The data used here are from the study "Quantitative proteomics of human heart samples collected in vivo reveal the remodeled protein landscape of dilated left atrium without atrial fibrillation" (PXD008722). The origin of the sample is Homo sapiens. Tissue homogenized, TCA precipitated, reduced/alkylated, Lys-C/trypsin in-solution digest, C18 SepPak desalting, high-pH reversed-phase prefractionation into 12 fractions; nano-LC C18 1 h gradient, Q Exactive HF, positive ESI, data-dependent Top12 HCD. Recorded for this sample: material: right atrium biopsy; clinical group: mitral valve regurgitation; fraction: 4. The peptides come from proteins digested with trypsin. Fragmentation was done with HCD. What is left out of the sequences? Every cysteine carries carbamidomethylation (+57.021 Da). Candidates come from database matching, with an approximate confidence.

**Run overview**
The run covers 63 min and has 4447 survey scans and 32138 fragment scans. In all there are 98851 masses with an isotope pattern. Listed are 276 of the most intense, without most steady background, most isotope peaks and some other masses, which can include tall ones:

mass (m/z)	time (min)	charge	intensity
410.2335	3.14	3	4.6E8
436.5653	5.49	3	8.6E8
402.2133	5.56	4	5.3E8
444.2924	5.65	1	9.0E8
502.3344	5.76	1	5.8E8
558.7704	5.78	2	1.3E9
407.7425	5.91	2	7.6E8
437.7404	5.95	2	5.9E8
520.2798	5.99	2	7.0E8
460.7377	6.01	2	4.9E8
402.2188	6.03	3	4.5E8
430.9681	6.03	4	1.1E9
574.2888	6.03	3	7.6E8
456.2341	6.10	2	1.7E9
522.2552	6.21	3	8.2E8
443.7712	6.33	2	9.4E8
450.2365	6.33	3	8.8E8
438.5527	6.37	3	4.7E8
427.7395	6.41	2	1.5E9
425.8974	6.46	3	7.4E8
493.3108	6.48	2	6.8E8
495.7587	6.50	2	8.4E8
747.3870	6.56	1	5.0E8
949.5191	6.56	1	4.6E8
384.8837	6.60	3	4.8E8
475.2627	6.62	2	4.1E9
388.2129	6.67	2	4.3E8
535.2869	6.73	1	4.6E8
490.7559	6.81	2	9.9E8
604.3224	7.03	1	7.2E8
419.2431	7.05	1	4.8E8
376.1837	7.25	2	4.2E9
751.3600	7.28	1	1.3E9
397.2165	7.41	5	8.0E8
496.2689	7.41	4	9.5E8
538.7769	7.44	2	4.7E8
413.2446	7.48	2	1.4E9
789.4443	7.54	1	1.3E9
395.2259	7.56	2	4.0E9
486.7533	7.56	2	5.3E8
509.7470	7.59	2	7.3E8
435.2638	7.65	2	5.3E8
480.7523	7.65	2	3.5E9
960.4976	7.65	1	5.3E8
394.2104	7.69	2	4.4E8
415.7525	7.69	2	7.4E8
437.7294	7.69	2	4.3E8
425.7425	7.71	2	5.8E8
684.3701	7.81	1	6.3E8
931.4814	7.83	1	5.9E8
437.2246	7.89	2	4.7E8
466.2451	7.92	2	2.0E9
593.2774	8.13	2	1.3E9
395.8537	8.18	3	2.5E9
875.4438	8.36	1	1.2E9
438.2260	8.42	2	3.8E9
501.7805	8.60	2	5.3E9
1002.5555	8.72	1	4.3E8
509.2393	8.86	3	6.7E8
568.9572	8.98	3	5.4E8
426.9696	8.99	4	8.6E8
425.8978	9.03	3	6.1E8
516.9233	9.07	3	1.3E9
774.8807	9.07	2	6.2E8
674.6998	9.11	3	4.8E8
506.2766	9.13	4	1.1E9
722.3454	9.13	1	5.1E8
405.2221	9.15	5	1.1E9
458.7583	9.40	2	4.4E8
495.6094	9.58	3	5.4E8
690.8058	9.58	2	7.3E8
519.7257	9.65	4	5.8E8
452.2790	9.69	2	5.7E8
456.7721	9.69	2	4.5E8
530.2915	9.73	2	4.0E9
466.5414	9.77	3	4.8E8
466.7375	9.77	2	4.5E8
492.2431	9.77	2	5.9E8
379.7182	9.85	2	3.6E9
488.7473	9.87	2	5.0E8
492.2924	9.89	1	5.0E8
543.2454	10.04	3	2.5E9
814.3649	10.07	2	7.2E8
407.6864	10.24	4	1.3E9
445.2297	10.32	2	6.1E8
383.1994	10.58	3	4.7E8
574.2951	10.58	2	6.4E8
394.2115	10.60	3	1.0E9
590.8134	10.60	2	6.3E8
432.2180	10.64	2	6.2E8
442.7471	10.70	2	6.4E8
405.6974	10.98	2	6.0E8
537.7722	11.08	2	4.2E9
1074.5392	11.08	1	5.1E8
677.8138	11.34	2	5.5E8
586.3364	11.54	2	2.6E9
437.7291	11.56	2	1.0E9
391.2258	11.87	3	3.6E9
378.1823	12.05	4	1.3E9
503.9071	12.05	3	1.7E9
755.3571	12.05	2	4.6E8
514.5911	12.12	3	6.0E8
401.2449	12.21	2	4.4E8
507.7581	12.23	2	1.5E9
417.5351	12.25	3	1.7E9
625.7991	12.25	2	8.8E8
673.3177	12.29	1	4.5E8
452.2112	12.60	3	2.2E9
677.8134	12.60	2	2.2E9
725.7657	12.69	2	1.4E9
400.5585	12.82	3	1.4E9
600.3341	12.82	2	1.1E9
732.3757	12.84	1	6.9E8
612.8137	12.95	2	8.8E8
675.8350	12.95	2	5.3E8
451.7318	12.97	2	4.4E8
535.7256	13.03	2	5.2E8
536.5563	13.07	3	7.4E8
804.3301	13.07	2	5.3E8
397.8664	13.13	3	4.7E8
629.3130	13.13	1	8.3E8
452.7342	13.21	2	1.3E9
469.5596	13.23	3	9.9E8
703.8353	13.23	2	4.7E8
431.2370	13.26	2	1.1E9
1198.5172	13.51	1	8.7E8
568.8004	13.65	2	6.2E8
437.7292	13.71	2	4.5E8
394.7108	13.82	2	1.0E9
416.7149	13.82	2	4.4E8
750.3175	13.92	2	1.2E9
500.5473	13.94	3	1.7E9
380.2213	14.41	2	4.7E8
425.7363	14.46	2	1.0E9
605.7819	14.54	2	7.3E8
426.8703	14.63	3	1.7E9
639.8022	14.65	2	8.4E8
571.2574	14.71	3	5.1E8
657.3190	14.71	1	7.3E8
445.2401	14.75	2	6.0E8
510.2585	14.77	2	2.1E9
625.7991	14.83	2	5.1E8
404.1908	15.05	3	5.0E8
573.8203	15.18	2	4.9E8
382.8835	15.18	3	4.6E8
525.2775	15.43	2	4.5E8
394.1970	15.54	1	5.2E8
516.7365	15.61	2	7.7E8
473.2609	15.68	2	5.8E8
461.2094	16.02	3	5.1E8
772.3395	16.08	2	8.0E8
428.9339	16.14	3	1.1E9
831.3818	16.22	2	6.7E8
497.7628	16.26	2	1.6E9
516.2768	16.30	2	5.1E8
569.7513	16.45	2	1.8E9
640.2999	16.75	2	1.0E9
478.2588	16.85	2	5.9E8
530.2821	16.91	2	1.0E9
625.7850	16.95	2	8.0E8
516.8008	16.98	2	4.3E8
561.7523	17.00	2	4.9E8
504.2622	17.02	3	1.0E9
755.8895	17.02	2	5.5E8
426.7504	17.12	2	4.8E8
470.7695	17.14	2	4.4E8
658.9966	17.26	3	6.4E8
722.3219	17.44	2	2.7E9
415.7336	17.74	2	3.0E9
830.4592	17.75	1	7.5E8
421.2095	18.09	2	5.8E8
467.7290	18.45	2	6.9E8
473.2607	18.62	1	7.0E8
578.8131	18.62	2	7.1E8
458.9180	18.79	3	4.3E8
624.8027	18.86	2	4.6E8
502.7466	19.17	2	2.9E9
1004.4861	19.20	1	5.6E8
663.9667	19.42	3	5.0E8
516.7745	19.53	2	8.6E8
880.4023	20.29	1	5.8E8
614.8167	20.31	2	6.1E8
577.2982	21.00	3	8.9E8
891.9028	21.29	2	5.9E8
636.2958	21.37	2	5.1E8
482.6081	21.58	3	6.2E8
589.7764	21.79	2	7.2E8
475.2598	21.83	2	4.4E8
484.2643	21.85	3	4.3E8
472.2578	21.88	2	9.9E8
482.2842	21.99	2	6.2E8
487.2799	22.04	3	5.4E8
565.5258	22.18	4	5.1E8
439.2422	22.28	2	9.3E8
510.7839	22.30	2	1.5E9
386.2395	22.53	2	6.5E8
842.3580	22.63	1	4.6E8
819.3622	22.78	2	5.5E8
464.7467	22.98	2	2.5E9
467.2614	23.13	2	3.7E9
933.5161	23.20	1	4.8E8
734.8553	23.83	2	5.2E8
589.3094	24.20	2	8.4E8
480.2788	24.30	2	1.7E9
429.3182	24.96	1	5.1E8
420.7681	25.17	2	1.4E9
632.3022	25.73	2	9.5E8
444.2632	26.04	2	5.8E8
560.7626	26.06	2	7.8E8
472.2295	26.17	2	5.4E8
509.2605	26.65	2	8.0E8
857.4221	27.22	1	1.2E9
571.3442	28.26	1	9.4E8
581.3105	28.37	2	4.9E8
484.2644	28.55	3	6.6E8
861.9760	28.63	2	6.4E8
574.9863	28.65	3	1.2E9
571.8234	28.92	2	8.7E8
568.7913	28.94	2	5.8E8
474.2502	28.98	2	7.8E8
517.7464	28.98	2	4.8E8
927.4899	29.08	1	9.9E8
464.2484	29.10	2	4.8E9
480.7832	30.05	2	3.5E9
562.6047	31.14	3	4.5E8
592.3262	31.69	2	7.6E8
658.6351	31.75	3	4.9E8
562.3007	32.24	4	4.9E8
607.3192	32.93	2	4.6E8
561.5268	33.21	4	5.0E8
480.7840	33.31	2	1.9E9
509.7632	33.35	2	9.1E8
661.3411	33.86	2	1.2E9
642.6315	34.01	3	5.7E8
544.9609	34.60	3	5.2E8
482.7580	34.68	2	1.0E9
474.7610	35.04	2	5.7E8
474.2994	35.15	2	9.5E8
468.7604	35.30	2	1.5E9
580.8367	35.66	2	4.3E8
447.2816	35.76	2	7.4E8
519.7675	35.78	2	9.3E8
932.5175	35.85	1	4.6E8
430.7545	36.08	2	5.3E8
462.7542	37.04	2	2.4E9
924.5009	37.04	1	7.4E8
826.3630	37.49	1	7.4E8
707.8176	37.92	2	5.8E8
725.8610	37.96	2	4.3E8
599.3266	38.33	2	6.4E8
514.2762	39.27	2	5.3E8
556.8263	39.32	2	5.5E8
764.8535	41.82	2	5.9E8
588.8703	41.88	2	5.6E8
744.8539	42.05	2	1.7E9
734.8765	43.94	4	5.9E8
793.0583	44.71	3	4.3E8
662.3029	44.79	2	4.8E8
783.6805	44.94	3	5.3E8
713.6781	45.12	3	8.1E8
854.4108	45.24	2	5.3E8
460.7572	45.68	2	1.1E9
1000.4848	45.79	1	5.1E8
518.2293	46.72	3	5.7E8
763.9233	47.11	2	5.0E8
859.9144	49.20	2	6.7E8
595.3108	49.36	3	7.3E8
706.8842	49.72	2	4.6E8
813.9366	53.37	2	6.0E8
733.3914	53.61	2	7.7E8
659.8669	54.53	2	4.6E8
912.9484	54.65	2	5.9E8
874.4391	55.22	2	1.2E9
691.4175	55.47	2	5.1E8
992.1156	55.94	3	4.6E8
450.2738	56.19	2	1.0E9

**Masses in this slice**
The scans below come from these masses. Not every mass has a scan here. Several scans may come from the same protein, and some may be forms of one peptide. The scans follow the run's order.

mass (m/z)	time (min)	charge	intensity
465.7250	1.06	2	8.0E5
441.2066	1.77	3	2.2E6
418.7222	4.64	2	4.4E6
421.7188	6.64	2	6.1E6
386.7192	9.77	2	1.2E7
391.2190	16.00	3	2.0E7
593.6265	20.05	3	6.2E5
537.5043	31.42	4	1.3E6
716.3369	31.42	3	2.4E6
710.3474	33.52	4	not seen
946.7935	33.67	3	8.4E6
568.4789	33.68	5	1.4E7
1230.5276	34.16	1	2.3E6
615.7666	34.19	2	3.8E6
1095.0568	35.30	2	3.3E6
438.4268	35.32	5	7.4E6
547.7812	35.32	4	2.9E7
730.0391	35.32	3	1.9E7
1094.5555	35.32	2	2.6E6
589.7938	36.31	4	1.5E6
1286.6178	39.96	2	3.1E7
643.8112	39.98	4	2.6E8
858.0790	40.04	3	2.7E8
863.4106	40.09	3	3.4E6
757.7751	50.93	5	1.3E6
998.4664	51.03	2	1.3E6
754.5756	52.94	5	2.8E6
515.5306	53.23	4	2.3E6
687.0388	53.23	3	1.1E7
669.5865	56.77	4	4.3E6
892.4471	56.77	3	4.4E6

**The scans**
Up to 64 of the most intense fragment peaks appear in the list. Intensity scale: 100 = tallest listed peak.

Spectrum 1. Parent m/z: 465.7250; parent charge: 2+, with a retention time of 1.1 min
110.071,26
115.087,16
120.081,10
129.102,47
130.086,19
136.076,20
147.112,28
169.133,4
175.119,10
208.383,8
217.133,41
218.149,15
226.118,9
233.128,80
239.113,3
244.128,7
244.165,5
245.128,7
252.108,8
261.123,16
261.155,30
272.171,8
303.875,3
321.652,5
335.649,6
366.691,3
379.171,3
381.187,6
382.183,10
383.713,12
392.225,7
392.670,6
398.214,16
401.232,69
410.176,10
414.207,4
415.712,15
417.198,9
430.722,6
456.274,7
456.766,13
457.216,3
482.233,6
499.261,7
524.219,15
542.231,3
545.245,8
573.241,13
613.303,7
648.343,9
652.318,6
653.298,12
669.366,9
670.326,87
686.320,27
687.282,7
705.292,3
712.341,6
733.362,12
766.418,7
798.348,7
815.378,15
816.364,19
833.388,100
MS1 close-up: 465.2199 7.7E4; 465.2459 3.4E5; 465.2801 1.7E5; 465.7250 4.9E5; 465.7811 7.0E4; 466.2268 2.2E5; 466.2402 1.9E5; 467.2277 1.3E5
Best match: unidentified

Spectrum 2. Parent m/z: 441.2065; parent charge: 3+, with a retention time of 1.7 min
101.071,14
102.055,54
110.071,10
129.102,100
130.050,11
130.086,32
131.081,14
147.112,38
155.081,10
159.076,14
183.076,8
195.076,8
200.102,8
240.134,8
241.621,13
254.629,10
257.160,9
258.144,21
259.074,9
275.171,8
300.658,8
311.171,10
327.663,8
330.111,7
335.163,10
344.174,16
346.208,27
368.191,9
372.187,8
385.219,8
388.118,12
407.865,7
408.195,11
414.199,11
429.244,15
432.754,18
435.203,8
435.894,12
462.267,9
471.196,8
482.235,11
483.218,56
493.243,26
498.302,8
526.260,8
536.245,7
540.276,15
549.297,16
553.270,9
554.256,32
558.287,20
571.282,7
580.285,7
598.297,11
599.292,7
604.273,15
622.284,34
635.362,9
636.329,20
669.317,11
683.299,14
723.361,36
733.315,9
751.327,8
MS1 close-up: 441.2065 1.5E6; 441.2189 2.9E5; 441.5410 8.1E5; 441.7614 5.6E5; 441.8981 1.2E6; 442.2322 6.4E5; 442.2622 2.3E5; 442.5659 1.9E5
Best match: QAKGDAEEM[Oxidation]AQK (99%)
Assignments: 129.102 y1-H2O | 483.218 b5-NH3 | 102.055 imm. E | 147.112 y1 | 622.284 y5 | 554.256 b6-NH3 | 130.086 y1-NH3 | 346.208 y3 | 493.243 y4 | 258.144 y2-NH3 | 558.287 y5-CH4SO | 429.244 y4-CH4SO | 604.273 y5-H2O | 683.299 b7-NH3 | 101.071 a1 | 241.621 b5-H2O 2+ | 482.235 b5-H2O | 311.171 b3-NH3 | 257.160 y2-H2O | 368.191 b4-NH3 | 733.315 y6-H2O | 553.270 b6-H2O | 275.171 y2 | 751.327 y6 | 183.076 b2-NH3 | 435.203 prec-H2O 3+ | 372.187 int(AKGD) | 385.219 b4 | 200.102 b2 | 571.282 b6

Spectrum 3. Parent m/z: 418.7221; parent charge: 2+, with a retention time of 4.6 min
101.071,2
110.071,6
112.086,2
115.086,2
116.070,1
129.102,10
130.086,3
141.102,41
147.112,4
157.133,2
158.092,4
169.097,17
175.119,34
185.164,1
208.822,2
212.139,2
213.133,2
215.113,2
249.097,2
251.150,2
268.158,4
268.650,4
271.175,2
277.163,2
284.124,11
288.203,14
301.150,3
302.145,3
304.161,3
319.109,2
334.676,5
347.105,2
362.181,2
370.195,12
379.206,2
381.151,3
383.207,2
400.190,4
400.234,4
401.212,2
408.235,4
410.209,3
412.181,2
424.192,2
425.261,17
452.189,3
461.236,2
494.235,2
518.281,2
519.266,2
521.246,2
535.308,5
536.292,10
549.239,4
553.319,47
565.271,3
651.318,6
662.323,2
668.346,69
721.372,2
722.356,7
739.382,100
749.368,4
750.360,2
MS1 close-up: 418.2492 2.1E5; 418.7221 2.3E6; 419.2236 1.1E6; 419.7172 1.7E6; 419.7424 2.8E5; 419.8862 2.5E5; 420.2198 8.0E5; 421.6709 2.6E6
Best match: PADQHLR (99%)
Assignments: 739.382 y6 | 668.346 y5 | 553.319 y4 | 141.102 a2 | 175.119 y1 | 169.097 b2 | 425.261 y3 | 288.203 y2 | 370.195 y6 2+ | 284.124 b3 | 536.292 y4-NH3 | 722.356 y6-NH3 | 651.318 y5-NH3 | 110.071 imm. H | 334.676 y5 2+ | 535.308 y4-H2O | 158.092 y1-NH3 | 408.235 y3-NH3 | 268.650 y4-NH3 2+ | 549.239 b5 | 452.189 int(ADQH) | 381.151 int(DQH) | 410.209 prec-NH3 2+ | 521.246 a5 | 412.181 b4 | 112.086 imm. R-NH3 | 721.372 y6-H2O | 662.323 b6 | 271.175 y2-NH3 | 251.150 int(HL) | 277.163 y4 2+ | 494.235 int(DQHL) | 101.071 imm. Q | 379.206 int(QHL)

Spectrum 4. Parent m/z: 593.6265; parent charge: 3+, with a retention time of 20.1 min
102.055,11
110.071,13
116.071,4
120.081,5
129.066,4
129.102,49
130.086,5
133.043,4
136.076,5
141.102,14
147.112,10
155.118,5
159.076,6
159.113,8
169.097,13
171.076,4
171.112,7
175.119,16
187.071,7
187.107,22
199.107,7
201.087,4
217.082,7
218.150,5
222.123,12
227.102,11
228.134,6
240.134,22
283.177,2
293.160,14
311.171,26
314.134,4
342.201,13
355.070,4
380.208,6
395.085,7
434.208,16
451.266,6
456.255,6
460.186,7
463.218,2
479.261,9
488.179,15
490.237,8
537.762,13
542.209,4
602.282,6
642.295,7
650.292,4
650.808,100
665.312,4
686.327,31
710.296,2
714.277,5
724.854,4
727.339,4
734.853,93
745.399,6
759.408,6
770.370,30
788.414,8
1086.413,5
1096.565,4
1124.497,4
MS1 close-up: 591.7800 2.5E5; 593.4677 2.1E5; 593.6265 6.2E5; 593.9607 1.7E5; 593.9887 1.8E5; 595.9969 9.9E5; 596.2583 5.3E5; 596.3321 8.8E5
Best match: [Gln->pyro-Glu]-QKAPAPEAEDEEVARR (99%)
Assignments: 650.808 y11 2+ | 734.853 y13 2+ | 686.327 y12 2+ | 770.370 y14 2+ | 311.171 b3 | 240.134 b2 | 175.119 y1 | 141.102 int(AP-CO) | 293.160 b3-H2O | 169.097 int(AP) | 537.762 y9 2+ | 222.123 b2-H2O | 227.102 int(PE) | 102.055 imm. E | 479.261 b5 | 490.237 y13 3+ | 199.107 int(PE-CO) | 642.295 y11-NH3 2+ | 171.112 int(VA) | 759.408 y6 | 456.255 int(EVAR) | 602.282 y10 2+ | 380.208 y6 2+ | 451.266 a5 | 201.087 int(EA) | 542.209 int(PEAED) | 283.177 a3

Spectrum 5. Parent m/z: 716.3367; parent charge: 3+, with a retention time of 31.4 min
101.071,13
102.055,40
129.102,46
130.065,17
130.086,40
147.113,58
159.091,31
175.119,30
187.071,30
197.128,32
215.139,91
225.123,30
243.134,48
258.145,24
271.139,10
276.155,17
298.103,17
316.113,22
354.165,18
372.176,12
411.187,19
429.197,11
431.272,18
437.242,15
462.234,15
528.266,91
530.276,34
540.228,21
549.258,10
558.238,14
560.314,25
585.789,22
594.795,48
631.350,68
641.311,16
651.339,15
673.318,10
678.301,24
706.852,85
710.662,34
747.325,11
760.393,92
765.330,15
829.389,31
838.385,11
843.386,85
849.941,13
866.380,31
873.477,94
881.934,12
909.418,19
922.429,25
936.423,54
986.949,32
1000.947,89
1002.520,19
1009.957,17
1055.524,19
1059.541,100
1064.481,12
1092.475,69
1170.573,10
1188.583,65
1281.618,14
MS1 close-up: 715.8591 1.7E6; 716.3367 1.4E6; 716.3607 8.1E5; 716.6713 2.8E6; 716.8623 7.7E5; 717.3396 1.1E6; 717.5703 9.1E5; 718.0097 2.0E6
Best match: RNFMESTPEPRPNEWEK (99%)
Assignments: 528.266 y8 2+ | 1000.947 b16 2+ | 843.386 b14 2+ | 1092.475 b9 | 147.113 y1 | 936.423 b15 2+ | 129.102 y1-H2O | 130.086 y1-NH3 | 102.055 imm. E | 710.662 prec-NH3 3+ | 986.949 y16-H2O 2+ | 866.380 b7 | 159.091 imm. W | 258.145 y2-H2O | 678.301 b5 | 1055.524 y8 | 276.155 y2 | 641.311 y10 2+ | 462.234 y3 | 765.330 b6 | 1281.618 y10 | 1064.481 a9 | 747.325 b6-H2O | 838.385 a7 | 673.318 b11 2+ | 549.258 b4

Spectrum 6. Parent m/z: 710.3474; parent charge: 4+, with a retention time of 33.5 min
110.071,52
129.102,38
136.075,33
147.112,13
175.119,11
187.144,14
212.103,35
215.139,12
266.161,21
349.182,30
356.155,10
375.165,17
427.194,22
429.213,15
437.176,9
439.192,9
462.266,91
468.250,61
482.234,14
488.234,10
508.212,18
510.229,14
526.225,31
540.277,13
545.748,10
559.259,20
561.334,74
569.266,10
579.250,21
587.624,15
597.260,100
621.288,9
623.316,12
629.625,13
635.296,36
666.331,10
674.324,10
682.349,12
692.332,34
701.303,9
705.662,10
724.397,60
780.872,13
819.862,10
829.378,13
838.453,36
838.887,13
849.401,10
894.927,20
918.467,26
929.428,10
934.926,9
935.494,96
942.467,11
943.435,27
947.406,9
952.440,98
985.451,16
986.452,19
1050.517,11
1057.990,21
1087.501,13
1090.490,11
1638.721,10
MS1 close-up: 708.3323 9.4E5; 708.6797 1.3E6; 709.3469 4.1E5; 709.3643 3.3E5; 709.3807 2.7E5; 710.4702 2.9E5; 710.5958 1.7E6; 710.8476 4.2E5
Best match: HKTDLNHEN[Deamidated]LKGGDDLDPNYVLSSR (85%); HKTDLN[Deamidated]HENLKGGDDLDPNYVLSSR (10%)
Assignments (first sequence): 952.440 b17 2+ | 935.494 y8 | 462.266 y4 | 561.334 y5 | 468.250 y8 2+ | 724.397 y6 | 110.071 imm. H | 635.296 b17 3+ | 212.103 int(PN) | 692.332 b6-NH3 | 136.075 imm. Y | 349.182 y3 | 943.435 b17-H2O 2+ | 918.467 y8-NH3 | 1057.990 b19 2+ | 266.161 b2 | 559.259 b15 3+ | 894.927 b16 2+ | 375.165 int(PNY) | 482.234 b4 | 829.378 b15-H2O 2+ | 780.872 b14 2+ | 175.119 y1 | 1050.517 y9 | 1090.490 b9 | 488.234 b8 2+ | 705.662 b19 3+ | 545.748 b9 2+ | 666.331 b11 2+

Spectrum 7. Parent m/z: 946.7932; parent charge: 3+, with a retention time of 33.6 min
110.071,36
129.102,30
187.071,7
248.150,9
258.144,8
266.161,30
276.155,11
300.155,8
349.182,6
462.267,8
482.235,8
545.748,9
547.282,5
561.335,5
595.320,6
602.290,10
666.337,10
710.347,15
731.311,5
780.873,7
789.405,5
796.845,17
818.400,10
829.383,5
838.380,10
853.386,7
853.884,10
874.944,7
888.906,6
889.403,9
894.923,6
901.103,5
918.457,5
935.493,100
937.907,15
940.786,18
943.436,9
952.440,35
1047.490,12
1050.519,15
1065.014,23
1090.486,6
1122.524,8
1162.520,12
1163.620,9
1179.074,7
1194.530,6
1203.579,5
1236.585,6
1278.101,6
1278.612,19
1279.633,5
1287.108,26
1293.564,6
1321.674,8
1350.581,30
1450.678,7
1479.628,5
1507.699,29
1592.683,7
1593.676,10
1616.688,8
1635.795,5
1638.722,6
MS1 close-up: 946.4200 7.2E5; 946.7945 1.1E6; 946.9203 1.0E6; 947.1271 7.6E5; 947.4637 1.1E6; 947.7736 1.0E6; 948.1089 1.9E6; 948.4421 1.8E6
The same neutral mass as scan 6, in a different charge state and at about the same time. A modification may sit on another residue here, which would move the fragments between the two sites. Shared peaks include that scan's b14 2+, b16 2+, b17 2+, y3, y4, y5, y8 and y9.
Best match: HKTDLN[Deamidated]HENLKGGDDLDPNYVLSSR (98%)
Assignments: 935.493 y8 | 110.071 imm. H | 952.440 b17 2+ | 266.161 b2 | 1507.699 y14 | 1287.108 y23 2+ | 1065.014 y19 2+ | 1278.612 y23-H2O 2+ iso1 | 940.786 prec-H2O 3+ | 710.347 b6 | 1050.519 y9 | 818.400 y15 2+ | 602.290 b10 2+ | 666.337 b11 2+ | 838.380 b15 2+ | 248.150 b2-H2O | 545.748 b9 2+ | 943.436 b17-H2O 2+ | 482.235 b4 | 1122.524 y20 2+ | 462.267 y4 | 780.873 b14 2+ | 1450.678 y13 | 1179.074 y21 2+ | 874.944 y16 2+ | 1278.101 y23-H2O 2+ | 1236.585 y22 2+ | 595.320 b5 | 1090.486 b9 | 349.182 y3 | 894.923 b16 2+ | 1203.579 b10 | 561.335 y5 | 901.103 y24 3+ | 1635.795 y15

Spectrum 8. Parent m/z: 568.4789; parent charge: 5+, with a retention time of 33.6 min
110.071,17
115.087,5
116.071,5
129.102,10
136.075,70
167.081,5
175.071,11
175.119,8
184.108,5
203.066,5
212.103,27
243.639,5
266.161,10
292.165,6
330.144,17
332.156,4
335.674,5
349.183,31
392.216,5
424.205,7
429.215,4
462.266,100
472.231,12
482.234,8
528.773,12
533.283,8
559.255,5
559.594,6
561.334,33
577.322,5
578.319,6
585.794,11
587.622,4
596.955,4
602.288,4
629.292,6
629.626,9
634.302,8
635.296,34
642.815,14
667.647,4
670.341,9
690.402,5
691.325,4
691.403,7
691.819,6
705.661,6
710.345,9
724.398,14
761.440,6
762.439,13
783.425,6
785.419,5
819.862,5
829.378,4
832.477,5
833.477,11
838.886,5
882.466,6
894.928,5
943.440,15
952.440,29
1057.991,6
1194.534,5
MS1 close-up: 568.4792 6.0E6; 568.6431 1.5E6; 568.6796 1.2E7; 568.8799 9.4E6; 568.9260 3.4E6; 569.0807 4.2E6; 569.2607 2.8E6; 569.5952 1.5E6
The same neutral mass as scan 7, at another charge and at about the same time. The peaks in common include scan 7's b4, b6, b10 2+, b16 2+, b17 2+, y3, y4 and y5.
Best match: HKTDLN[Deamidated]HENLKGGDDLDPNYVLSSR (95%)
Assignments: 462.266 y4 | 136.075 imm. Y | 635.296 b17 3+ | 561.334 y5 | 349.183 y3 | 952.440 b17 2+ | 212.103 int(PN) | 110.071 imm. H | 943.440 b17-H2O 2+ | 724.398 y6 | 175.071 int(SS) | 266.161 b2 | 710.345 b6 | 175.119 y1 | 482.234 b4 | 424.205 b7 2+ | 705.661 b19 3+ | 559.594 b15 3+ iso1 | 1057.991 b19 2+ | 559.255 b15 3+ | 894.928 b16 2+ | 184.108 b3 2+ | 602.288 b10 2+ | 596.955 b16 3+ | 667.647 b18 3+ | 332.156 y3-NH3 | 829.378 b15-H2O 2+

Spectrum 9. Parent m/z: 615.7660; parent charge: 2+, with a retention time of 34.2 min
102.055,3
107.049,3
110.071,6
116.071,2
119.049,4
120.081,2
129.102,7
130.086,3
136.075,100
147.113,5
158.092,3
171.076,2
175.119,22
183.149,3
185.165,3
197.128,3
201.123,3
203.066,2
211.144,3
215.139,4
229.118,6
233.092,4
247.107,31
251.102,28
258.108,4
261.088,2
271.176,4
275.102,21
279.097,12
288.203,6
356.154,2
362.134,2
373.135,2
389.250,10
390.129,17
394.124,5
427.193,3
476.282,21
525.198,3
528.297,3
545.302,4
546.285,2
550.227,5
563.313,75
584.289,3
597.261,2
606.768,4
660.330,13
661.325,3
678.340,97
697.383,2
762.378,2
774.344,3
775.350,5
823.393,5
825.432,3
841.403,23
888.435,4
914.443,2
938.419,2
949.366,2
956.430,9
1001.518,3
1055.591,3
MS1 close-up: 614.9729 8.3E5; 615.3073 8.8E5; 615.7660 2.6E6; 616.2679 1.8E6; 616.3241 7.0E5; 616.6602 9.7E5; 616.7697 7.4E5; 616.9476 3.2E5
Best match: [Gln->pyro-Glu]-QYDYDSSTIR (99%)
Assignments: 136.075 imm. Y | 678.340 y6 | 563.313 y5 | 247.107 a2 | 251.102 int(YD-CO) | 841.403 y7 | 175.119 y1 | 476.282 y4 | 275.102 b2 | 390.129 b3 | 660.330 y6-H2O | 279.097 int(YD) | 389.250 y3 | 956.430 y8 | 288.203 y2 | 394.124 int(DYD) | 823.393 y7-H2O | 545.302 y5-H2O | 215.139 int(TI) | 271.176 y2-NH3 | 197.128 int(TI-H2O) | 158.092 y1-NH3 | 546.285 y5-NH3 | 938.419 y8-H2O | 203.066 int(DS) | 362.134 a3

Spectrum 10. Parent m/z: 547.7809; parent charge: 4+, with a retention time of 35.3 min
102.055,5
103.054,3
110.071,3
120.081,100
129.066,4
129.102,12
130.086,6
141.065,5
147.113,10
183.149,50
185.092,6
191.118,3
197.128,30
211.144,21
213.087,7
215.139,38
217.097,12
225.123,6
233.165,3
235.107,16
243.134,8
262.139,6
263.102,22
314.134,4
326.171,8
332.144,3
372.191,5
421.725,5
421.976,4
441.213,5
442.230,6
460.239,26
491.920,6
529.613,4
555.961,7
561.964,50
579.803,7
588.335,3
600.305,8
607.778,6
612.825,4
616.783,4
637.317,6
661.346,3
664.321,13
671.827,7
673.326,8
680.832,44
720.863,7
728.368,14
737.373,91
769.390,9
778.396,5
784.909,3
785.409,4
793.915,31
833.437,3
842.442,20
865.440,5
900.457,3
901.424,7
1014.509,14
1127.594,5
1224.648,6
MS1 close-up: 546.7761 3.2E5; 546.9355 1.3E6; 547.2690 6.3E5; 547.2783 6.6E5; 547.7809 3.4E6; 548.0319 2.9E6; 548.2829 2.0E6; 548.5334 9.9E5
Best match: ELFDPIISDRHGGYKPTDK (99%)
Assignments: 120.081 imm. F | 737.373 y13 2+ | 183.149 int(PI-CO) | 561.964 y15 3+ | 680.832 y12 2+ | 215.139 a2 | 793.915 y14 2+ | 460.239 y4 | 263.102 int(FD) | 211.144 int(PI) | 842.442 y15 2+ | 235.107 int(FD-CO) | 728.368 y13-H2O 2+ | 129.102 y1-H2O | 147.113 y1 | 326.171 int(DPI) | 600.305 y16 3+ | 243.134 b2 | 579.803 y10 2+ | 213.087 int(DP) | 671.827 y12-H2O 2+ | 185.092 int(DP-CO) | 225.123 b2-H2O | 442.230 y4-H2O | 491.920 y13 3+ | 637.317 y11 2+ | 130.086 y1-NH3 | 262.139 y2 | 372.191 b3-H2O | 102.055 a1 | 865.440 y8 | 314.134 int(PTD) | 785.409 y14-NH3 2+ | 529.613 y14 3+ | 588.335 y5 | 784.909 y14-H2O 2+ | 110.071 imm. H | 833.437 y15-H2O 2+

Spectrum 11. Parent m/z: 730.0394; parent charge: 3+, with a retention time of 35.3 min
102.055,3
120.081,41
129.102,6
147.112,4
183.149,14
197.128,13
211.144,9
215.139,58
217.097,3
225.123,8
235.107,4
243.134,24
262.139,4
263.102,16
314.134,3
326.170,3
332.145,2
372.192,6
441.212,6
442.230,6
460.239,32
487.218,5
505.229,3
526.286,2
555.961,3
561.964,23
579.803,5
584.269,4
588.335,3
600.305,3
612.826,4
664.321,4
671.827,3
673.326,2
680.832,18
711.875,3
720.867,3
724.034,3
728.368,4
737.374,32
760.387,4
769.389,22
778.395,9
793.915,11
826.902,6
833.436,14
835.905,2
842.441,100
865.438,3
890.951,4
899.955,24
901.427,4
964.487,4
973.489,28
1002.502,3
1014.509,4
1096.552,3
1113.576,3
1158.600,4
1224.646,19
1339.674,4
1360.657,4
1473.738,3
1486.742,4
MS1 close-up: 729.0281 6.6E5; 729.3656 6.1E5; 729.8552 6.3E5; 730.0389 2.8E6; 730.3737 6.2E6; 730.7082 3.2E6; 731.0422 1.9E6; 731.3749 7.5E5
The same neutral mass as scan 10, in a different charge state and at about the same time. The peaks in common include that scan's y5, y8, y10 2+, y12 2+, y13 2+, y14 2+, y15 2+ and y16 3+.
Best match: ELFDPIISDRHGGYKPTDK (99%)
Assignments: 842.441 y15 2+ | 215.139 a2 | 120.081 imm. F | 460.239 y4 | 737.374 y13 2+ | 973.489 y17 2+ | 243.134 b2 | 899.955 y16 2+ | 680.832 y12 2+ | 263.102 int(FD) | 183.149 int(PI-CO) | 833.436 y15-H2O 2+ | 793.915 y14 2+ | 211.144 int(PI) | 225.123 b2-H2O | 129.102 y1-H2O | 442.230 y4-H2O | 372.192 b3-H2O | 487.218 b4-H2O | 579.803 y10 2+ | 728.368 y13-H2O 2+ | 584.269 b5-H2O | 262.139 y2 | 964.487 y17-H2O 2+ | 147.112 y1 | 890.951 y16-H2O 2+ | 235.107 int(FD-CO) | 1158.600 y10 | 1360.657 y12 | 671.827 y12-H2O 2+ | 588.335 y5 | 865.438 y8 | 102.055 a1 | 724.034 prec-H2O 3+ | 314.134 int(PTD) | 326.170 int(DPI) | 600.305 y16 3+ | 1002.502 y9 | 1473.738 y13 | 505.229 b4 | 526.286 int(PIISD)

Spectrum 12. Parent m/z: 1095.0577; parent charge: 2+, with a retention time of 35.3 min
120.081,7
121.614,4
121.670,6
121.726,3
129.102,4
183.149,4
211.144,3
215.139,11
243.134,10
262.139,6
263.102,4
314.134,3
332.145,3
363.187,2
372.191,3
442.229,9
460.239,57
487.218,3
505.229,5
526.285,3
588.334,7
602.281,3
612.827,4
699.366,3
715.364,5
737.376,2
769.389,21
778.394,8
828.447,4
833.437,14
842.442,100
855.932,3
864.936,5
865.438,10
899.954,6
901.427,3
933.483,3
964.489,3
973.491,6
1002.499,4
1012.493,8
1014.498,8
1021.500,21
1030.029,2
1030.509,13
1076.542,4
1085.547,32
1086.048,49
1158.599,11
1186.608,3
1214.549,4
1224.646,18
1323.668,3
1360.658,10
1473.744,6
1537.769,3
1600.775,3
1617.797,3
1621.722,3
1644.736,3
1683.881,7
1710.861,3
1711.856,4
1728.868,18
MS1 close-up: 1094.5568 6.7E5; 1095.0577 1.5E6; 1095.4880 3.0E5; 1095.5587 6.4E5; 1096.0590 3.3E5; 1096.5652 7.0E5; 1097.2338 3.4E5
Best match: ELFDPIISDRHGGYKPTDK as its M+1 isotope (99%)
Assignments: 842.442 y15 2+ | 460.239 y4 | 1086.048 prec-NH3 2+ | 1085.547 prec-H2O 2+ | 1021.500 b18 2+ | 1728.868 b15 | 833.437 y15-H2O 2+ | 1030.509 b9 | 1158.599 y10 | 215.139 a2 | 1360.658 y12 | 865.438 y8 | 243.134 b2 | 442.229 y4-H2O | 1012.493 b9-H2O | 588.334 y5 | 120.081 imm. F | 1683.881 y15 | 973.491 y17 2+ | 1473.744 y13 | 262.139 y2 | 899.954 y16 2+ | 715.364 b6 | 505.229 b4 | 864.936 b15 2+ | 1711.856 b15-NH3 | 129.102 y1-H2O | 263.102 int(FD) | 1002.499 y9 | 828.447 b7 | 183.149 int(PI-CO) | 314.134 int(PTD) | 1600.775 b14 | 487.218 b4-H2O | 211.144 int(PI) | 964.489 y17-H2O 2+ | 526.285 int(PIISD) | 602.281 b5 | 1323.668 b11 | 1186.608 b10 | 855.932 b15-H2O 2+ | 1710.861 b15-H2O | 372.191 b3-H2O | 1030.029 y18 2+ | 737.376 y13 2+ | 363.187 y3

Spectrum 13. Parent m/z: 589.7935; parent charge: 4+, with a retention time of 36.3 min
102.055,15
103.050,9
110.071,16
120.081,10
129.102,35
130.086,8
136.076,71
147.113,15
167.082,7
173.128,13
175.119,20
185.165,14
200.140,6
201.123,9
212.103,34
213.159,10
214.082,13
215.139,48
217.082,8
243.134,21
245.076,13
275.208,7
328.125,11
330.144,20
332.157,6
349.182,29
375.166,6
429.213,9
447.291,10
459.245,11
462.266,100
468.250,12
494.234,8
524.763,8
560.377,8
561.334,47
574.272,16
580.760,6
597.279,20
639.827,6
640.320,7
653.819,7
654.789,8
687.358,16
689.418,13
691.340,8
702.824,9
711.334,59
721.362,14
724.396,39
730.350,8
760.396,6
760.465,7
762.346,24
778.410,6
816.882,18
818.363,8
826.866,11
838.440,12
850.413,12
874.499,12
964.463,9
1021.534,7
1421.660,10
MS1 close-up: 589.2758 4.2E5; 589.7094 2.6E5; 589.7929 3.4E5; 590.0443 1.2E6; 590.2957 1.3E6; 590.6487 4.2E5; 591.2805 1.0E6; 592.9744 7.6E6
Compared with scan 7, this peptide measures about 482.21 Da lighter. The peaks in common include that scan's y3, y4 and y5. Moved by the same mass, divided by the ion's charge: scan 7's b10 to 721.362 (b6 here), b15 2+ to 597.279 (b11 2+ here), b16 2+ to 653.819 (b12 2+ here), b17 2+ to 711.334 (b13 2+ here).
Best match: LNHENLKGGDDLDPNYVLSSR (99%)
Assignments: 462.266 y4 | 136.076 imm. Y | 711.334 b13 2+ | 561.334 y5 | 724.396 y6 | 212.103 int(PN) | 349.182 y3 | 597.279 b11 2+ | 175.119 y1 | 816.882 b15 2+ | 110.071 imm. H | 102.055 imm. E | 721.362 b6 | 185.165 int(VL-CO) | 173.128 int(LS-CO) | 838.440 y7 | 468.250 y8 2+ | 459.245 y8-H2O 2+ | 213.159 int(VL) | 1421.660 b13 | 201.123 int(LS) | 702.824 b13-NH3 2+ | 494.234 b4 | 653.819 b12 2+ | 200.140 a2 | 332.157 y3-NH3 | 375.166 int(PNY)

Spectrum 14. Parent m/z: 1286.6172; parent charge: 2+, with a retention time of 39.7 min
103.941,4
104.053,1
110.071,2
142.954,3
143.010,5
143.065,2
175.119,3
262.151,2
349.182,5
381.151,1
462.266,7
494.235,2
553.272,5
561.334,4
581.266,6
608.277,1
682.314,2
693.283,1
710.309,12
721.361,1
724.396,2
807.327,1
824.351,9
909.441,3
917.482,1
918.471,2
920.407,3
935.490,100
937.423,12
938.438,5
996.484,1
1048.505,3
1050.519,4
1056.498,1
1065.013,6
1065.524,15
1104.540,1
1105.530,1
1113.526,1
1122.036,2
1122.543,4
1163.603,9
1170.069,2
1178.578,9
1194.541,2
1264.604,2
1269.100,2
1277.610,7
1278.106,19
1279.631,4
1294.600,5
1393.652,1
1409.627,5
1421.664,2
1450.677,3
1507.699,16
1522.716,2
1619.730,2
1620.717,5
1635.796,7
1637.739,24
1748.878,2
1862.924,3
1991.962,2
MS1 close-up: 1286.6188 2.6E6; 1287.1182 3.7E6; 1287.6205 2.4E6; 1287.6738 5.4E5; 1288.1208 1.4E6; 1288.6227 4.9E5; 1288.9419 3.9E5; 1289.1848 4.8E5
Against scan 13, the neutral mass is about 216.07 Da heavier. The peaks in common include that scan's y1, y3, y4, y5 and y6. Shifted by that mass: that scan's b4 to 710.309 (b6 here), b13 to 1637.739 (b15 here).
Best match: TDLNHENLKGGDDLDPNYVLSSR (99%)
Assignments: 935.490 y8 | 1637.739 b15 | 1278.106 prec-NH3 2+ | 1507.699 y14 | 1065.524 b9 | 710.309 b6 | 824.351 b7 | 1178.578 y21 2+ | 1163.603 y10 | 462.266 y4 | 1277.610 prec-H2O 2+ | 1635.796 y15 | 581.266 b5 | 1065.013 y19 2+ | 349.182 y3 | 1294.600 b12 | 1409.627 b13 | 553.272 a5 | 1620.717 b15-NH3 | 1122.543 b10 | 561.334 y5 | 1050.519 y9 | 175.119 y1 | 1450.677 y13 | 1862.924 y17 | 1048.505 b9-NH3 | 920.407 b8-NH3 | 1170.069 y21-NH3 2+ | 262.151 y2 | 918.471 y8-NH3 | 1619.730 b15-H2O | 682.314 a6 | 1122.036 y20 2+ | 724.396 y6 | 1748.878 y16 | 110.071 imm. H | 1522.716 b14 | 1991.962 y18 | 494.235 int(LNHE) | 917.482 y8-H2O | 807.327 b7-NH3 | 996.484 y18 2+ | 1104.540 b10-H2O | 1105.530 b10-NH3 | 1056.498 y19-NH3 2+ | 1393.652 y12 | 693.283 b6-NH3 | 1113.526 y20-NH3 2+ | 381.151 int(NHE)

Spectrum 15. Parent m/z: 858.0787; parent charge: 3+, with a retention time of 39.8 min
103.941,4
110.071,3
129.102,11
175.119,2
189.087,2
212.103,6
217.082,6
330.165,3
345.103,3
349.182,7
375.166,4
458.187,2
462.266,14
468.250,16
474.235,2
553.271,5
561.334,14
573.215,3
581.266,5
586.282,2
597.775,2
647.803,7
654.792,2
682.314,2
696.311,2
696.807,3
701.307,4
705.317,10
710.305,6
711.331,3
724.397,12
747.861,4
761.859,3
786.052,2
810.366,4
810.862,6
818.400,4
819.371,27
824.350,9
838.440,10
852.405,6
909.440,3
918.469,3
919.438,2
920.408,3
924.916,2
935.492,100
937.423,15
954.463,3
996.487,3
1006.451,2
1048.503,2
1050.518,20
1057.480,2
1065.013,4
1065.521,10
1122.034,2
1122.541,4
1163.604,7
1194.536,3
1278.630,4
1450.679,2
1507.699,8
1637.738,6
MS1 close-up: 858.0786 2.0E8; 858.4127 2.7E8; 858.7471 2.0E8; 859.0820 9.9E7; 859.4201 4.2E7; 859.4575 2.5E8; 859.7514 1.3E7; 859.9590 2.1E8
Same neutral mass as scan 14, at another charge and at about the same time. Shared peaks include that scan's y8, y9, y10, y13, y14, y18 2+, y19 2+ and y20 2+.
Best match: TDLNHENLKGGDDLDPNYVLSSR (99%)
Assignments: 935.492 y8 | 819.371 b15 2+ | 1050.518 y9 | 468.250 y8 2+ | 462.266 y4 | 561.334 y5 | 724.397 y6 | 838.440 y7 | 1065.521 b9 | 705.317 b13 2+ | 824.350 b7 | 1507.699 y14 | 647.803 b12 2+ | 349.182 y3 | 1163.604 y10 | 1637.738 b15 | 217.082 b2 | 810.862 b15-NH3 2+ | 710.305 b6 | 212.103 int(PN) | 852.405 prec-NH3 3+ | 553.271 b10-NH3 2+ | 581.266 b5 | 1278.630 y11 | 1122.541 b10 | 1065.013 y19 2+ | 818.400 y15 2+ | 375.166 int(PNY) | 810.366 b15-H2O 2+ | 920.408 b8-NH3 | 761.859 b14 2+ | 345.103 int(GGDD) | 918.469 y8-NH3 | 696.807 b13-NH3 2+ | 996.487 y18 2+ | 110.071 imm. H | 330.165 b3 | 1122.034 y20 2+ | 175.119 y1 | 696.311 b13-H2O 2+ | 189.087 a2 | 924.916 b17 2+ | 1450.679 y13 | 1006.451 b18 2+ | 786.052 y21 3+ | 1048.503 b9-NH3 | 682.314 a6 | 474.235 int(PNYV)

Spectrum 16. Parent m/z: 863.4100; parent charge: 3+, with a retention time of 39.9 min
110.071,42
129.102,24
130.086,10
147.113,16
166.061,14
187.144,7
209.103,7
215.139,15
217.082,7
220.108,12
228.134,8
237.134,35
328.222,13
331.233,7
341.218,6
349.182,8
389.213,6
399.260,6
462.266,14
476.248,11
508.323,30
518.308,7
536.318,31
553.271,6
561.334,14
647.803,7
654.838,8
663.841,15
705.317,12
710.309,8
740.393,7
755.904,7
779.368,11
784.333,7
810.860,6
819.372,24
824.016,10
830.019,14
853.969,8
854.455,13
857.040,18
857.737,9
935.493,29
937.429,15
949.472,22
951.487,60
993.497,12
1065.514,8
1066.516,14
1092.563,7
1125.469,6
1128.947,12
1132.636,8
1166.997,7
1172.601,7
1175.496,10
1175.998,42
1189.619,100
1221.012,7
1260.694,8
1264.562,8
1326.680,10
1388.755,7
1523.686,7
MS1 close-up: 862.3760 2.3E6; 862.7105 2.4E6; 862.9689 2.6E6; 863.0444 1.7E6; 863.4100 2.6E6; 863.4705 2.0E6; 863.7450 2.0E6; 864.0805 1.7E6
Compared with scan 14, this peptide measures about 15.99 Da heavier. The peaks in common include that scan's b6, y3, y4 and y5. Moved by the same mass: that scan's y8 to 951.487, y9 to 1066.516, y14 to 1523.686.
Best match: TDLNHENLKGGDDLDP[Oxidation]NYVLSSR (50%); none of these (50%)
Assignments: 951.487 y8 | 110.071 imm. H | 819.372 b15 2+ | 937.429 b8 | 462.266 y4 | 561.334 y5 | 1066.516 y9 | 705.317 b13 2+ | 476.248 y8 2+ | 857.737 prec-NH3 3+ | 349.182 y3 | 710.309 b6 | 647.803 b12 2+ | 1523.686 y14 | 217.082 b2 | 810.860 b15-NH3 2+ | 553.271 b10-NH3 2+

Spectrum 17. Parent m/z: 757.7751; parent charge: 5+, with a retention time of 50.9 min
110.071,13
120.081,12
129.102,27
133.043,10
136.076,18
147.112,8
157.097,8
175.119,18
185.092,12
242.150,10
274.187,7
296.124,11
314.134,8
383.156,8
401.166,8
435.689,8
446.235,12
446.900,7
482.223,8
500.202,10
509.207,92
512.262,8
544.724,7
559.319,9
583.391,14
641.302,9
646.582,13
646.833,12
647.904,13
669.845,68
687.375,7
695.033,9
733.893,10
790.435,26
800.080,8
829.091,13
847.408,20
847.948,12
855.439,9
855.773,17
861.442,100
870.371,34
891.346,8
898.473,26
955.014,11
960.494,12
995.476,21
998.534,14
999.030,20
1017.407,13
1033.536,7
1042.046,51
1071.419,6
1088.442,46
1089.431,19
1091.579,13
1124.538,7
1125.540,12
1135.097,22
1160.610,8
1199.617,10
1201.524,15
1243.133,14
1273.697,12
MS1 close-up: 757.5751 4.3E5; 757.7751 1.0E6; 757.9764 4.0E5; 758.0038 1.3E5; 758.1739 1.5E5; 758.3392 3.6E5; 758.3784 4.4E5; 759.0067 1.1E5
Best match: HNLFEDNM[Oxidation]ALPSESVSSLTDLKPPTGSNQASPARR as its M+2 isotope (99%)
Assignments: 861.442 y25 3+ | 509.207 b8 2+ | 669.845 y13 2+ | 1042.046 y20 2+ | 1088.442 b9 | 870.371 b7 | 898.473 y17 2+ | 790.435 y15 2+ | 1135.097 y22 2+ | 999.030 y19 2+ iso1 | 175.119 y1 | 1201.524 b10 | 1243.133 y24 2+ | 998.534 y19 2+ | 829.091 y24 3+ | 1091.579 y21 2+ | 1017.407 b8 | 110.071 imm. H | 185.092 int(PS) | 847.948 y16 2+ | 120.081 imm. F | 296.124 int(PSE-H2O) | 955.014 y18 2+ | 733.893 y14 2+ | 500.202 b8-H2O 2+ | 1199.617 y23 2+ | 695.033 y20 3+ | 641.302 b5 | 157.097 int(PS-CO) | 401.166 int(PSES) | 800.080 y23 3+ | 314.134 int(PSE) | 512.262 b4 | 435.689 b7 2+ | 544.724 b9 2+ | 446.900 y13 3+ | 1033.536 y20-NH3 2+ | 1071.419 b9-NH3

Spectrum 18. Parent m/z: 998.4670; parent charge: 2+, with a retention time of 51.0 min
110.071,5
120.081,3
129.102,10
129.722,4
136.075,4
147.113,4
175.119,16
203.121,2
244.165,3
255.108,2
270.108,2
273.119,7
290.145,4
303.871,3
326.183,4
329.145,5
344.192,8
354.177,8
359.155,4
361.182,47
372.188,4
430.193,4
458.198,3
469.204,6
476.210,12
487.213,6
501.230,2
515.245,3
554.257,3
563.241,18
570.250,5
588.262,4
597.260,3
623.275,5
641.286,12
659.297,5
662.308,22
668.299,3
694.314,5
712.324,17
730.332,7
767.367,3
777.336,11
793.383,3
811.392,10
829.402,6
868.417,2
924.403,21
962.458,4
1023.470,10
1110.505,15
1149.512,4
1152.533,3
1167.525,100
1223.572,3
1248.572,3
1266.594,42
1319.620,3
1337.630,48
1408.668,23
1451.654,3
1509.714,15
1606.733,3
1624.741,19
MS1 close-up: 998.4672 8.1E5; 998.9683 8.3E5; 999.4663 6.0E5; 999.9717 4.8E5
Best match: GTGGVDTAAVGSVFDVSN[Deamidated]ADR (99%)
Assignments: 1167.525 y11 | 1337.630 y13 | 361.182 y3 | 1266.594 y12 | 1408.668 y14 | 662.308 y6 | 924.403 y8 | 1624.741 y16 | 563.241 y5 | 712.324 b9-H2O | 175.119 y1 | 1509.714 y15 | 1110.505 y10 | 476.210 y4 | 641.286 b8-H2O | 777.336 y7 | 1023.470 y9 | 811.392 b10-H2O | 344.192 a5 | 354.177 b5-H2O | 273.119 b4 | 730.332 b9 | 469.204 b6-H2O | 829.402 b10 | 487.213 b6 | 329.145 int(GGVD) | 570.250 b7-H2O | 659.297 b8 | 372.188 b5 | 359.155 int(DTAA) | 290.145 y2 | 588.262 b7 | 1149.512 y11-H2O | 120.081 imm. F | 1606.733 y16-H2O | 458.198 y4-H2O | 1319.620 y13-H2O | 1248.572 y12-H2O | 868.417 b11-H2O | 255.108 b4-H2O

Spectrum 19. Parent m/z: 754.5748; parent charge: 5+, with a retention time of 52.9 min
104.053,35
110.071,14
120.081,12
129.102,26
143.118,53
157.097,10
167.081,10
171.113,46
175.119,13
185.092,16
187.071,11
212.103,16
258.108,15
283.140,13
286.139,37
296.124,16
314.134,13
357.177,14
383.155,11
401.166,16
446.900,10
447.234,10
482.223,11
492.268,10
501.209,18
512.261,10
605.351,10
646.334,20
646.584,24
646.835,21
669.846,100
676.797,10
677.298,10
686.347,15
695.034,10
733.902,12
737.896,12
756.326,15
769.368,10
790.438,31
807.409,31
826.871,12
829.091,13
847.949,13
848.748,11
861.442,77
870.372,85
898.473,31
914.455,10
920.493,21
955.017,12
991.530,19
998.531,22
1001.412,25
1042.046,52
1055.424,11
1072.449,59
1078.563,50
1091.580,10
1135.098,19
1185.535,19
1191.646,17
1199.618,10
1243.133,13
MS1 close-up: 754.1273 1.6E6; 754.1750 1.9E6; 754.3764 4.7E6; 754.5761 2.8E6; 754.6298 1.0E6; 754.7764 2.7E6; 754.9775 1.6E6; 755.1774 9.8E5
Best match: HNLFEDNMALPSESVSSLTDLKPPTGSNQASPARR as its M+2 isotope (99%)
Assignments: 669.846 y13 2+ | 870.372 b7 | 861.442 y25 3+ | 1072.449 b9 | 1042.046 y20 2+ | 104.053 imm. M | 790.438 y15 2+ | 898.473 y17 2+ | 1001.412 b8 | 998.531 y19 2+ | 1185.535 b10 | 1135.098 y22 2+ | 501.209 b8 2+ | 185.092 int(PS) | 296.124 int(PSE-H2O) | 401.166 int(PSES) | 756.326 b6 | 110.071 imm. H | 847.949 y16 2+ | 829.091 y24 3+ | 175.119 y1 | 314.134 int(PSE) | 1243.133 y24 2+ | 955.017 y18 2+ | 120.081 imm. F | 1055.424 b9-NH3 | 447.234 y13 3+ iso1 | 1199.618 y23 2+ | 167.081 int(PS-H2O) | 512.261 b4 | 157.097 int(PS-CO) | 695.034 y20 3+ | 446.900 y13 3+ | 1091.580 y21 2+ | 677.298 b12-NH3 2+ iso1 | 676.797 b12-NH3 2+

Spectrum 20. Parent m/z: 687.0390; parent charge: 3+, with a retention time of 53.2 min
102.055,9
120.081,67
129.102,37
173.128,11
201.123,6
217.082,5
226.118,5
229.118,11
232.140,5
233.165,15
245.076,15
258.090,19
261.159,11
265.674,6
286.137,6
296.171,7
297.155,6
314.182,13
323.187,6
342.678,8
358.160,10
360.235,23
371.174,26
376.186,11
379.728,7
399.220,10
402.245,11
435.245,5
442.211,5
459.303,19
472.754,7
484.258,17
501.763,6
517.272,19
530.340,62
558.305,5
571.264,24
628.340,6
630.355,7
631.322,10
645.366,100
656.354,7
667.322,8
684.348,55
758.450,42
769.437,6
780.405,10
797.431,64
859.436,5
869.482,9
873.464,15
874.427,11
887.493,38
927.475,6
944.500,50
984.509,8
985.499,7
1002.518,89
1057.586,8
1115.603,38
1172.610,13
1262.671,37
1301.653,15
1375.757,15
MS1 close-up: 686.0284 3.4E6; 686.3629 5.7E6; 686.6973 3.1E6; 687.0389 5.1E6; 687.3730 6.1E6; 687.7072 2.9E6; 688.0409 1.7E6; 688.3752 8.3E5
Best match: KNAPCILFIDEIDAVGRK (99%)
Assignments: 645.366 y6 | 1002.518 y9 | 120.081 imm. F | 797.431 b7 | 530.340 y5 | 684.348 b6 | 944.500 b8 | 758.450 y7 | 887.493 y8 | 1115.603 y10 | 129.102 y1-H2O | 1262.671 y11 | 371.174 int(PCI) | 571.264 b5 | 360.235 y3 | 258.090 int(PC) | 459.303 y4 | 484.258 int(PCIL) | 1301.653 b11 | 233.165 int(LF-CO) | 245.076 int(DE) | 873.464 y15 2+ | 1375.757 y12 | 314.182 b3 | 1172.610 b10 | 376.186 int(FID) | 229.118 int(ID) | 261.159 int(LF) | 399.220 b7 2+ | 631.322 int(PCILF) | 358.160 int(IDE) | 780.405 b7-NH3 | 102.055 imm. E | 869.482 y8-H2O | 1057.586 b9 | 984.509 y9-H2O | 342.678 b6 2+ | 667.322 b6-NH3 | 985.499 y9-NH3 | 296.171 b3-H2O | 379.728 y7 2+ | 472.754 b8 2+ | 656.354 a6 | 927.475 b8-NH3 | 501.763 y9 2+ | 201.123 int(ID-CO) | 265.674 y5 2+ | 628.340 y6-NH3 | 286.137 b5 2+ | 323.187 y6 2+ | 297.155 b3-NH3 | 769.437 a7 | 226.118 b2-NH3 | 558.305 y10 2+ | 442.211 int(APCI) | 217.082 int(DE-CO) | 435.245 y8-H2O 2+

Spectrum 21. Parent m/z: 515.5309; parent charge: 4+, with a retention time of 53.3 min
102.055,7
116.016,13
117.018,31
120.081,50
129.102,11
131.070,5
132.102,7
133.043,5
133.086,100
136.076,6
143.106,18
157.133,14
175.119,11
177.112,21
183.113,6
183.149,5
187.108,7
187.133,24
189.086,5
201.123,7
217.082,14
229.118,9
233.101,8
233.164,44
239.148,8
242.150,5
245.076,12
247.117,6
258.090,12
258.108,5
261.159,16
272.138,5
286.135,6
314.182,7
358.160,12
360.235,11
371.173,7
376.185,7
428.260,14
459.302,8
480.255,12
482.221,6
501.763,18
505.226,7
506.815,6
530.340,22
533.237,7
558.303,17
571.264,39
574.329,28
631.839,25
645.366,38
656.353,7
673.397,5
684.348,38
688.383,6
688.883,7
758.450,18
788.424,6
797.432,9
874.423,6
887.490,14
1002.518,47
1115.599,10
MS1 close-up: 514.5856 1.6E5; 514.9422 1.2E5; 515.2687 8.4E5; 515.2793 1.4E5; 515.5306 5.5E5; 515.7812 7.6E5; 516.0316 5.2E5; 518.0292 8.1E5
The same neutral mass as scan 20, at another charge and at about the same time. The peaks in common include that scan's y5, y6, y7, y8, y9, y9 2+, y10 and y10 2+.
Best match: KNAPCILFIDEIDAVGRK (99%)
Assignments: 120.081 imm. F | 1002.518 y9 | 571.264 b5 | 645.366 y6 | 684.348 b6 | 631.839 y11 2+ | 530.340 y5 | 758.450 y7 | 501.763 y9 2+ | 558.303 y10 2+ | 887.490 y8 | 358.160 int(IDE) | 360.235 y3 | 129.102 y1-H2O | 1115.599 y10 | 797.432 b7 | 459.302 y4 | 505.226 int(FIDE) | 371.173 int(PCI) | 314.182 b3 | 102.055 imm. E | 376.185 int(FID) | 688.883 y12 2+ iso1 | 656.353 a6 | 688.383 y12 2+ | 286.135 b5 2+ | 133.043 imm. C(cam)

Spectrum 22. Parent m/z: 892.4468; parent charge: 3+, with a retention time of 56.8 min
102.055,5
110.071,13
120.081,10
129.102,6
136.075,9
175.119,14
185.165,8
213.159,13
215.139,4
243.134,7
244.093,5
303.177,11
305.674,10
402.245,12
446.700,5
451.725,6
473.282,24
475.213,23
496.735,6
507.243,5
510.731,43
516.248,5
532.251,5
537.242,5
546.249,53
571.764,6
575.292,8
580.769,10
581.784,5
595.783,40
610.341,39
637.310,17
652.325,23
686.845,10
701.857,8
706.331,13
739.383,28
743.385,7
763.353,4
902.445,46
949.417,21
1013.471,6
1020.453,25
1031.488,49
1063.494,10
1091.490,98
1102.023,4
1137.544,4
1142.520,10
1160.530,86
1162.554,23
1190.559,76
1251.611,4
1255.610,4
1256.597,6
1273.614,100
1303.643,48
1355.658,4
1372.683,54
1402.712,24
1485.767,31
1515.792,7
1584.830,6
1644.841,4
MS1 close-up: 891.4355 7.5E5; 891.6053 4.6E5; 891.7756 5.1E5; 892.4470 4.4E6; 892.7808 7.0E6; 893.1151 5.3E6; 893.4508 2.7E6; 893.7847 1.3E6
Best match: RDGFVMGEGAAVLVLEEYEHAVQR (99%)
Assignments: 1273.614 y10 | 1091.490 b11 | 1160.530 y9 | 1190.559 b12 | 1372.683 y11 | 546.249 b11 2+ | 1031.488 y8 | 1303.643 b13 | 902.445 y7 | 510.731 b10 2+ | 595.783 b12 2+ | 610.341 y5 | 1485.767 y12 | 739.383 y6 | 1020.453 b10 | 1402.712 b14 | 473.282 y4 | 475.213 b9 2+ | 652.325 b13 2+ | 949.417 b9 | 637.310 y10 2+ | 175.119 y1 | 110.071 imm. H | 706.331 b6 | 213.159 int(VL) | 402.245 y3 | 303.177 y2 | 686.845 y11 2+ | 305.674 y5 2+ | 1142.520 y9-H2O | 580.769 y9 2+ | 1063.494 a11 | 120.081 imm. F | 136.075 imm. Y | 575.292 b5 | 185.165 int(VL-CO) | 701.857 b14 2+ | 1515.792 b15 | 743.385 y12 2+ | 243.134 int(LE) | 451.725 y7 2+ | 1584.830 y13 | 1256.597 y10-NH3 | 1013.471 y8-H2O | 571.764 y9-H2O 2+ | 516.248 y8 2+ | 446.700 b8 2+ | 244.093 int(GEG) | 102.055 imm. E | 507.243 y8-H2O 2+ | 537.242 b11-H2O 2+ | 1137.544 b21 2+ | 1644.841 b16 | 215.139 int(LE-CO) | 1255.610 y10-H2O | 1102.023 b20 2+ | 763.353 b7 | 1355.658 y11-NH3

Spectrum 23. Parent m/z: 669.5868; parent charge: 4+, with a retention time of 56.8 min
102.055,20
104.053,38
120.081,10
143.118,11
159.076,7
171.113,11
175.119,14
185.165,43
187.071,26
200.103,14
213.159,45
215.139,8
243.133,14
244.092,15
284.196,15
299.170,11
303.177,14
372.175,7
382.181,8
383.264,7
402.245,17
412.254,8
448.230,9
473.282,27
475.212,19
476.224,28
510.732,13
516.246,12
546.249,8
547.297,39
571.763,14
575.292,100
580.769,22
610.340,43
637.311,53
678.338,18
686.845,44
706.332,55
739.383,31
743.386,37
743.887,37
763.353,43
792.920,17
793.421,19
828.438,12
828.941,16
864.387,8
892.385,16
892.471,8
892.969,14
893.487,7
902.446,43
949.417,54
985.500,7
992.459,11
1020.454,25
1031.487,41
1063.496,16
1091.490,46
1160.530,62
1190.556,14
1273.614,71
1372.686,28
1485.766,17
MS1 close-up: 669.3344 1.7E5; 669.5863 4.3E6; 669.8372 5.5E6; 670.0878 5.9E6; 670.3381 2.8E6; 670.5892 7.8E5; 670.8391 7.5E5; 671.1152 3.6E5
The same neutral mass as scan 22, at another charge and at about the same time. The peaks in common include scan 22's y9, y9 2+, y10, y10 2+, y11, y11 2+, y12 and y12 2+.
Best match: RDGFVMGEGAAVLVLEEYEHAVQR (99%)
Assignments: 575.292 b5 | 1273.614 y10 | 1160.530 y9 | 706.332 b6 | 949.417 b9 | 637.311 y10 2+ | 1091.490 b11 | 213.159 int(VL) | 686.845 y11 2+ | 763.353 b7 | 610.340 y5 | 185.165 int(VL-CO) | 902.446 y7 | 1031.487 y8 | 547.297 a5 | 104.053 imm. M | 743.887 y12 2+ iso1 | 743.386 y12 2+ | 739.383 y6 | 1372.686 y11 | 476.224 b4 | 473.282 y4 | 187.071 int(GE) | 1020.454 b10 | 580.769 y9 2+ | 102.055 imm. E | 793.421 y13 2+ iso1 | 475.212 b9 2+ | 678.338 a6 | 792.920 y13 2+ | 402.245 y3 | 1485.766 y12 | 1063.496 a11 | 828.941 y14 2+ iso1 | 284.196 int(AVL) | 244.092 int(GEG) | 1190.556 b12 | 175.119 y1 | 243.133 int(LE) | 200.103 int(GAA) | 892.969 y16 2+ iso1 | 571.763 y9-H2O 2+ | 303.177 y2 | 510.732 b10 2+ | 828.438 y14 2+ | 516.246 y8 2+ | 992.459 a10 | 299.170 int(AVQ) | 171.113 int(AV) | 143.118 int(AV-CO) | 120.081 imm. F | 448.230 a4 | 546.249 b11 2+ | 892.471 y16 2+ | 215.139 int(LE-CO) | 382.181 b7 2+ | 383.264 int(AVLV) | 985.500 y18 2+ | 372.175 int(LEE) | 159.076 int(GE-CO)

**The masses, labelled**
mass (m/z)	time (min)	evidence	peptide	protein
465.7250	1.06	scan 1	no label	-
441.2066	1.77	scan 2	QAKGDAEEM[Oxidation]AQK	EPB41L2
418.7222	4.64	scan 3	PADQHLR	CMC1
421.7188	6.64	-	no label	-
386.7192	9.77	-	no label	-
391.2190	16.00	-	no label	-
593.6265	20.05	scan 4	[Gln->pyro-Glu]-QKAPAPEAEDEEVARR	RDH13
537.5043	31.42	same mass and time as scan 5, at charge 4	RNFMESTPEPRPNEWEK	EPB41L2
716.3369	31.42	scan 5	RNFMESTPEPRPNEWEK	EPB41L2
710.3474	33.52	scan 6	HKTDLNHEN[Deamidated]LKGGDDLDPNYVLSSR (site uncertain)	CKM
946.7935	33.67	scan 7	HKTDLN[Deamidated]HENLKGGDDLDPNYVLSSR	CKM
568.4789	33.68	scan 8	HKTDLN[Deamidated]HENLKGGDDLDPNYVLSSR	CKM
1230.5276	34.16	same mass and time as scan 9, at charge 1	[Gln->pyro-Glu]-QYDYDSSTIR	NIBAN1
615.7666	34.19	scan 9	[Gln->pyro-Glu]-QYDYDSSTIR	NIBAN1
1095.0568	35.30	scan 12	ELFDPIISDRHGGYKPTDK as its M+1 isotope	CKM
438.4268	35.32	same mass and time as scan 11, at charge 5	ELFDPIISDRHGGYKPTDK	CKM
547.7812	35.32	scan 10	ELFDPIISDRHGGYKPTDK	CKM
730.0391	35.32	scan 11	ELFDPIISDRHGGYKPTDK	CKM
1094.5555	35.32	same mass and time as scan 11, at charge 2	ELFDPIISDRHGGYKPTDK	CKM
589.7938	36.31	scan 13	LNHENLKGGDDLDPNYVLSSR	CKM
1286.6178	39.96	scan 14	TDLNHENLKGGDDLDPNYVLSSR	CKM
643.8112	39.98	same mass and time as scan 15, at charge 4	TDLNHENLKGGDDLDPNYVLSSR	CKM
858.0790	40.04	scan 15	TDLNHENLKGGDDLDPNYVLSSR	CKM
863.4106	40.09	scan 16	TDLNHENLKGGDDLDP[Oxidation]NYVLSSR (uncertain)	CKM, if the peptide is right
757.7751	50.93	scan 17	HNLFEDNM[Oxidation]ALPSESVSSLTDLKPPTGSNQASPARR as its M+2 isotope	NIBAN1
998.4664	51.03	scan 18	GTGGVDTAAVGSVFDVSN[Deamidated]ADR	CKM
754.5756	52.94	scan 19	HNLFEDNMALPSESVSSLTDLKPPTGSNQASPARR as its M+2 isotope	NIBAN1
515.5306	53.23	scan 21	KNAPCILFIDEIDAVGRK	AFG3L2
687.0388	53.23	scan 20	KNAPCILFIDEIDAVGRK	AFG3L2
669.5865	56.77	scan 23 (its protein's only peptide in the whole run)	RDGFVMGEGAAVLVLEEYEHAVQR	OXSM (rests on one peptide)
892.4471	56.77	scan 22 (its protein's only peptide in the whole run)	RDGFVMGEGAAVLVLEEYEHAVQR	OXSM (rests on one peptide)

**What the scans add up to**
- Scans 2 and 5: 2 peptides of Band 4.1-like protein 2 (EPB41L2, O43491). These scans cover residues 124-135 and 653-669 of its 1005 residues.
- Scans 6, 7, 8, 10, 11, 12, 13, 14, 15 and 18: 5 peptides of Creatine kinase M-type (CKM, P06732). These scans cover residues 87-130 and 321-341 of its 381 residues. Scan 16 may belong here too.
- Scans 9, 17 and 19: 2 peptides of Protein Niban 1 (NIBAN1, Q9BZQ8). These scans cover residues 483-492 and 566-600 of its 928 residues.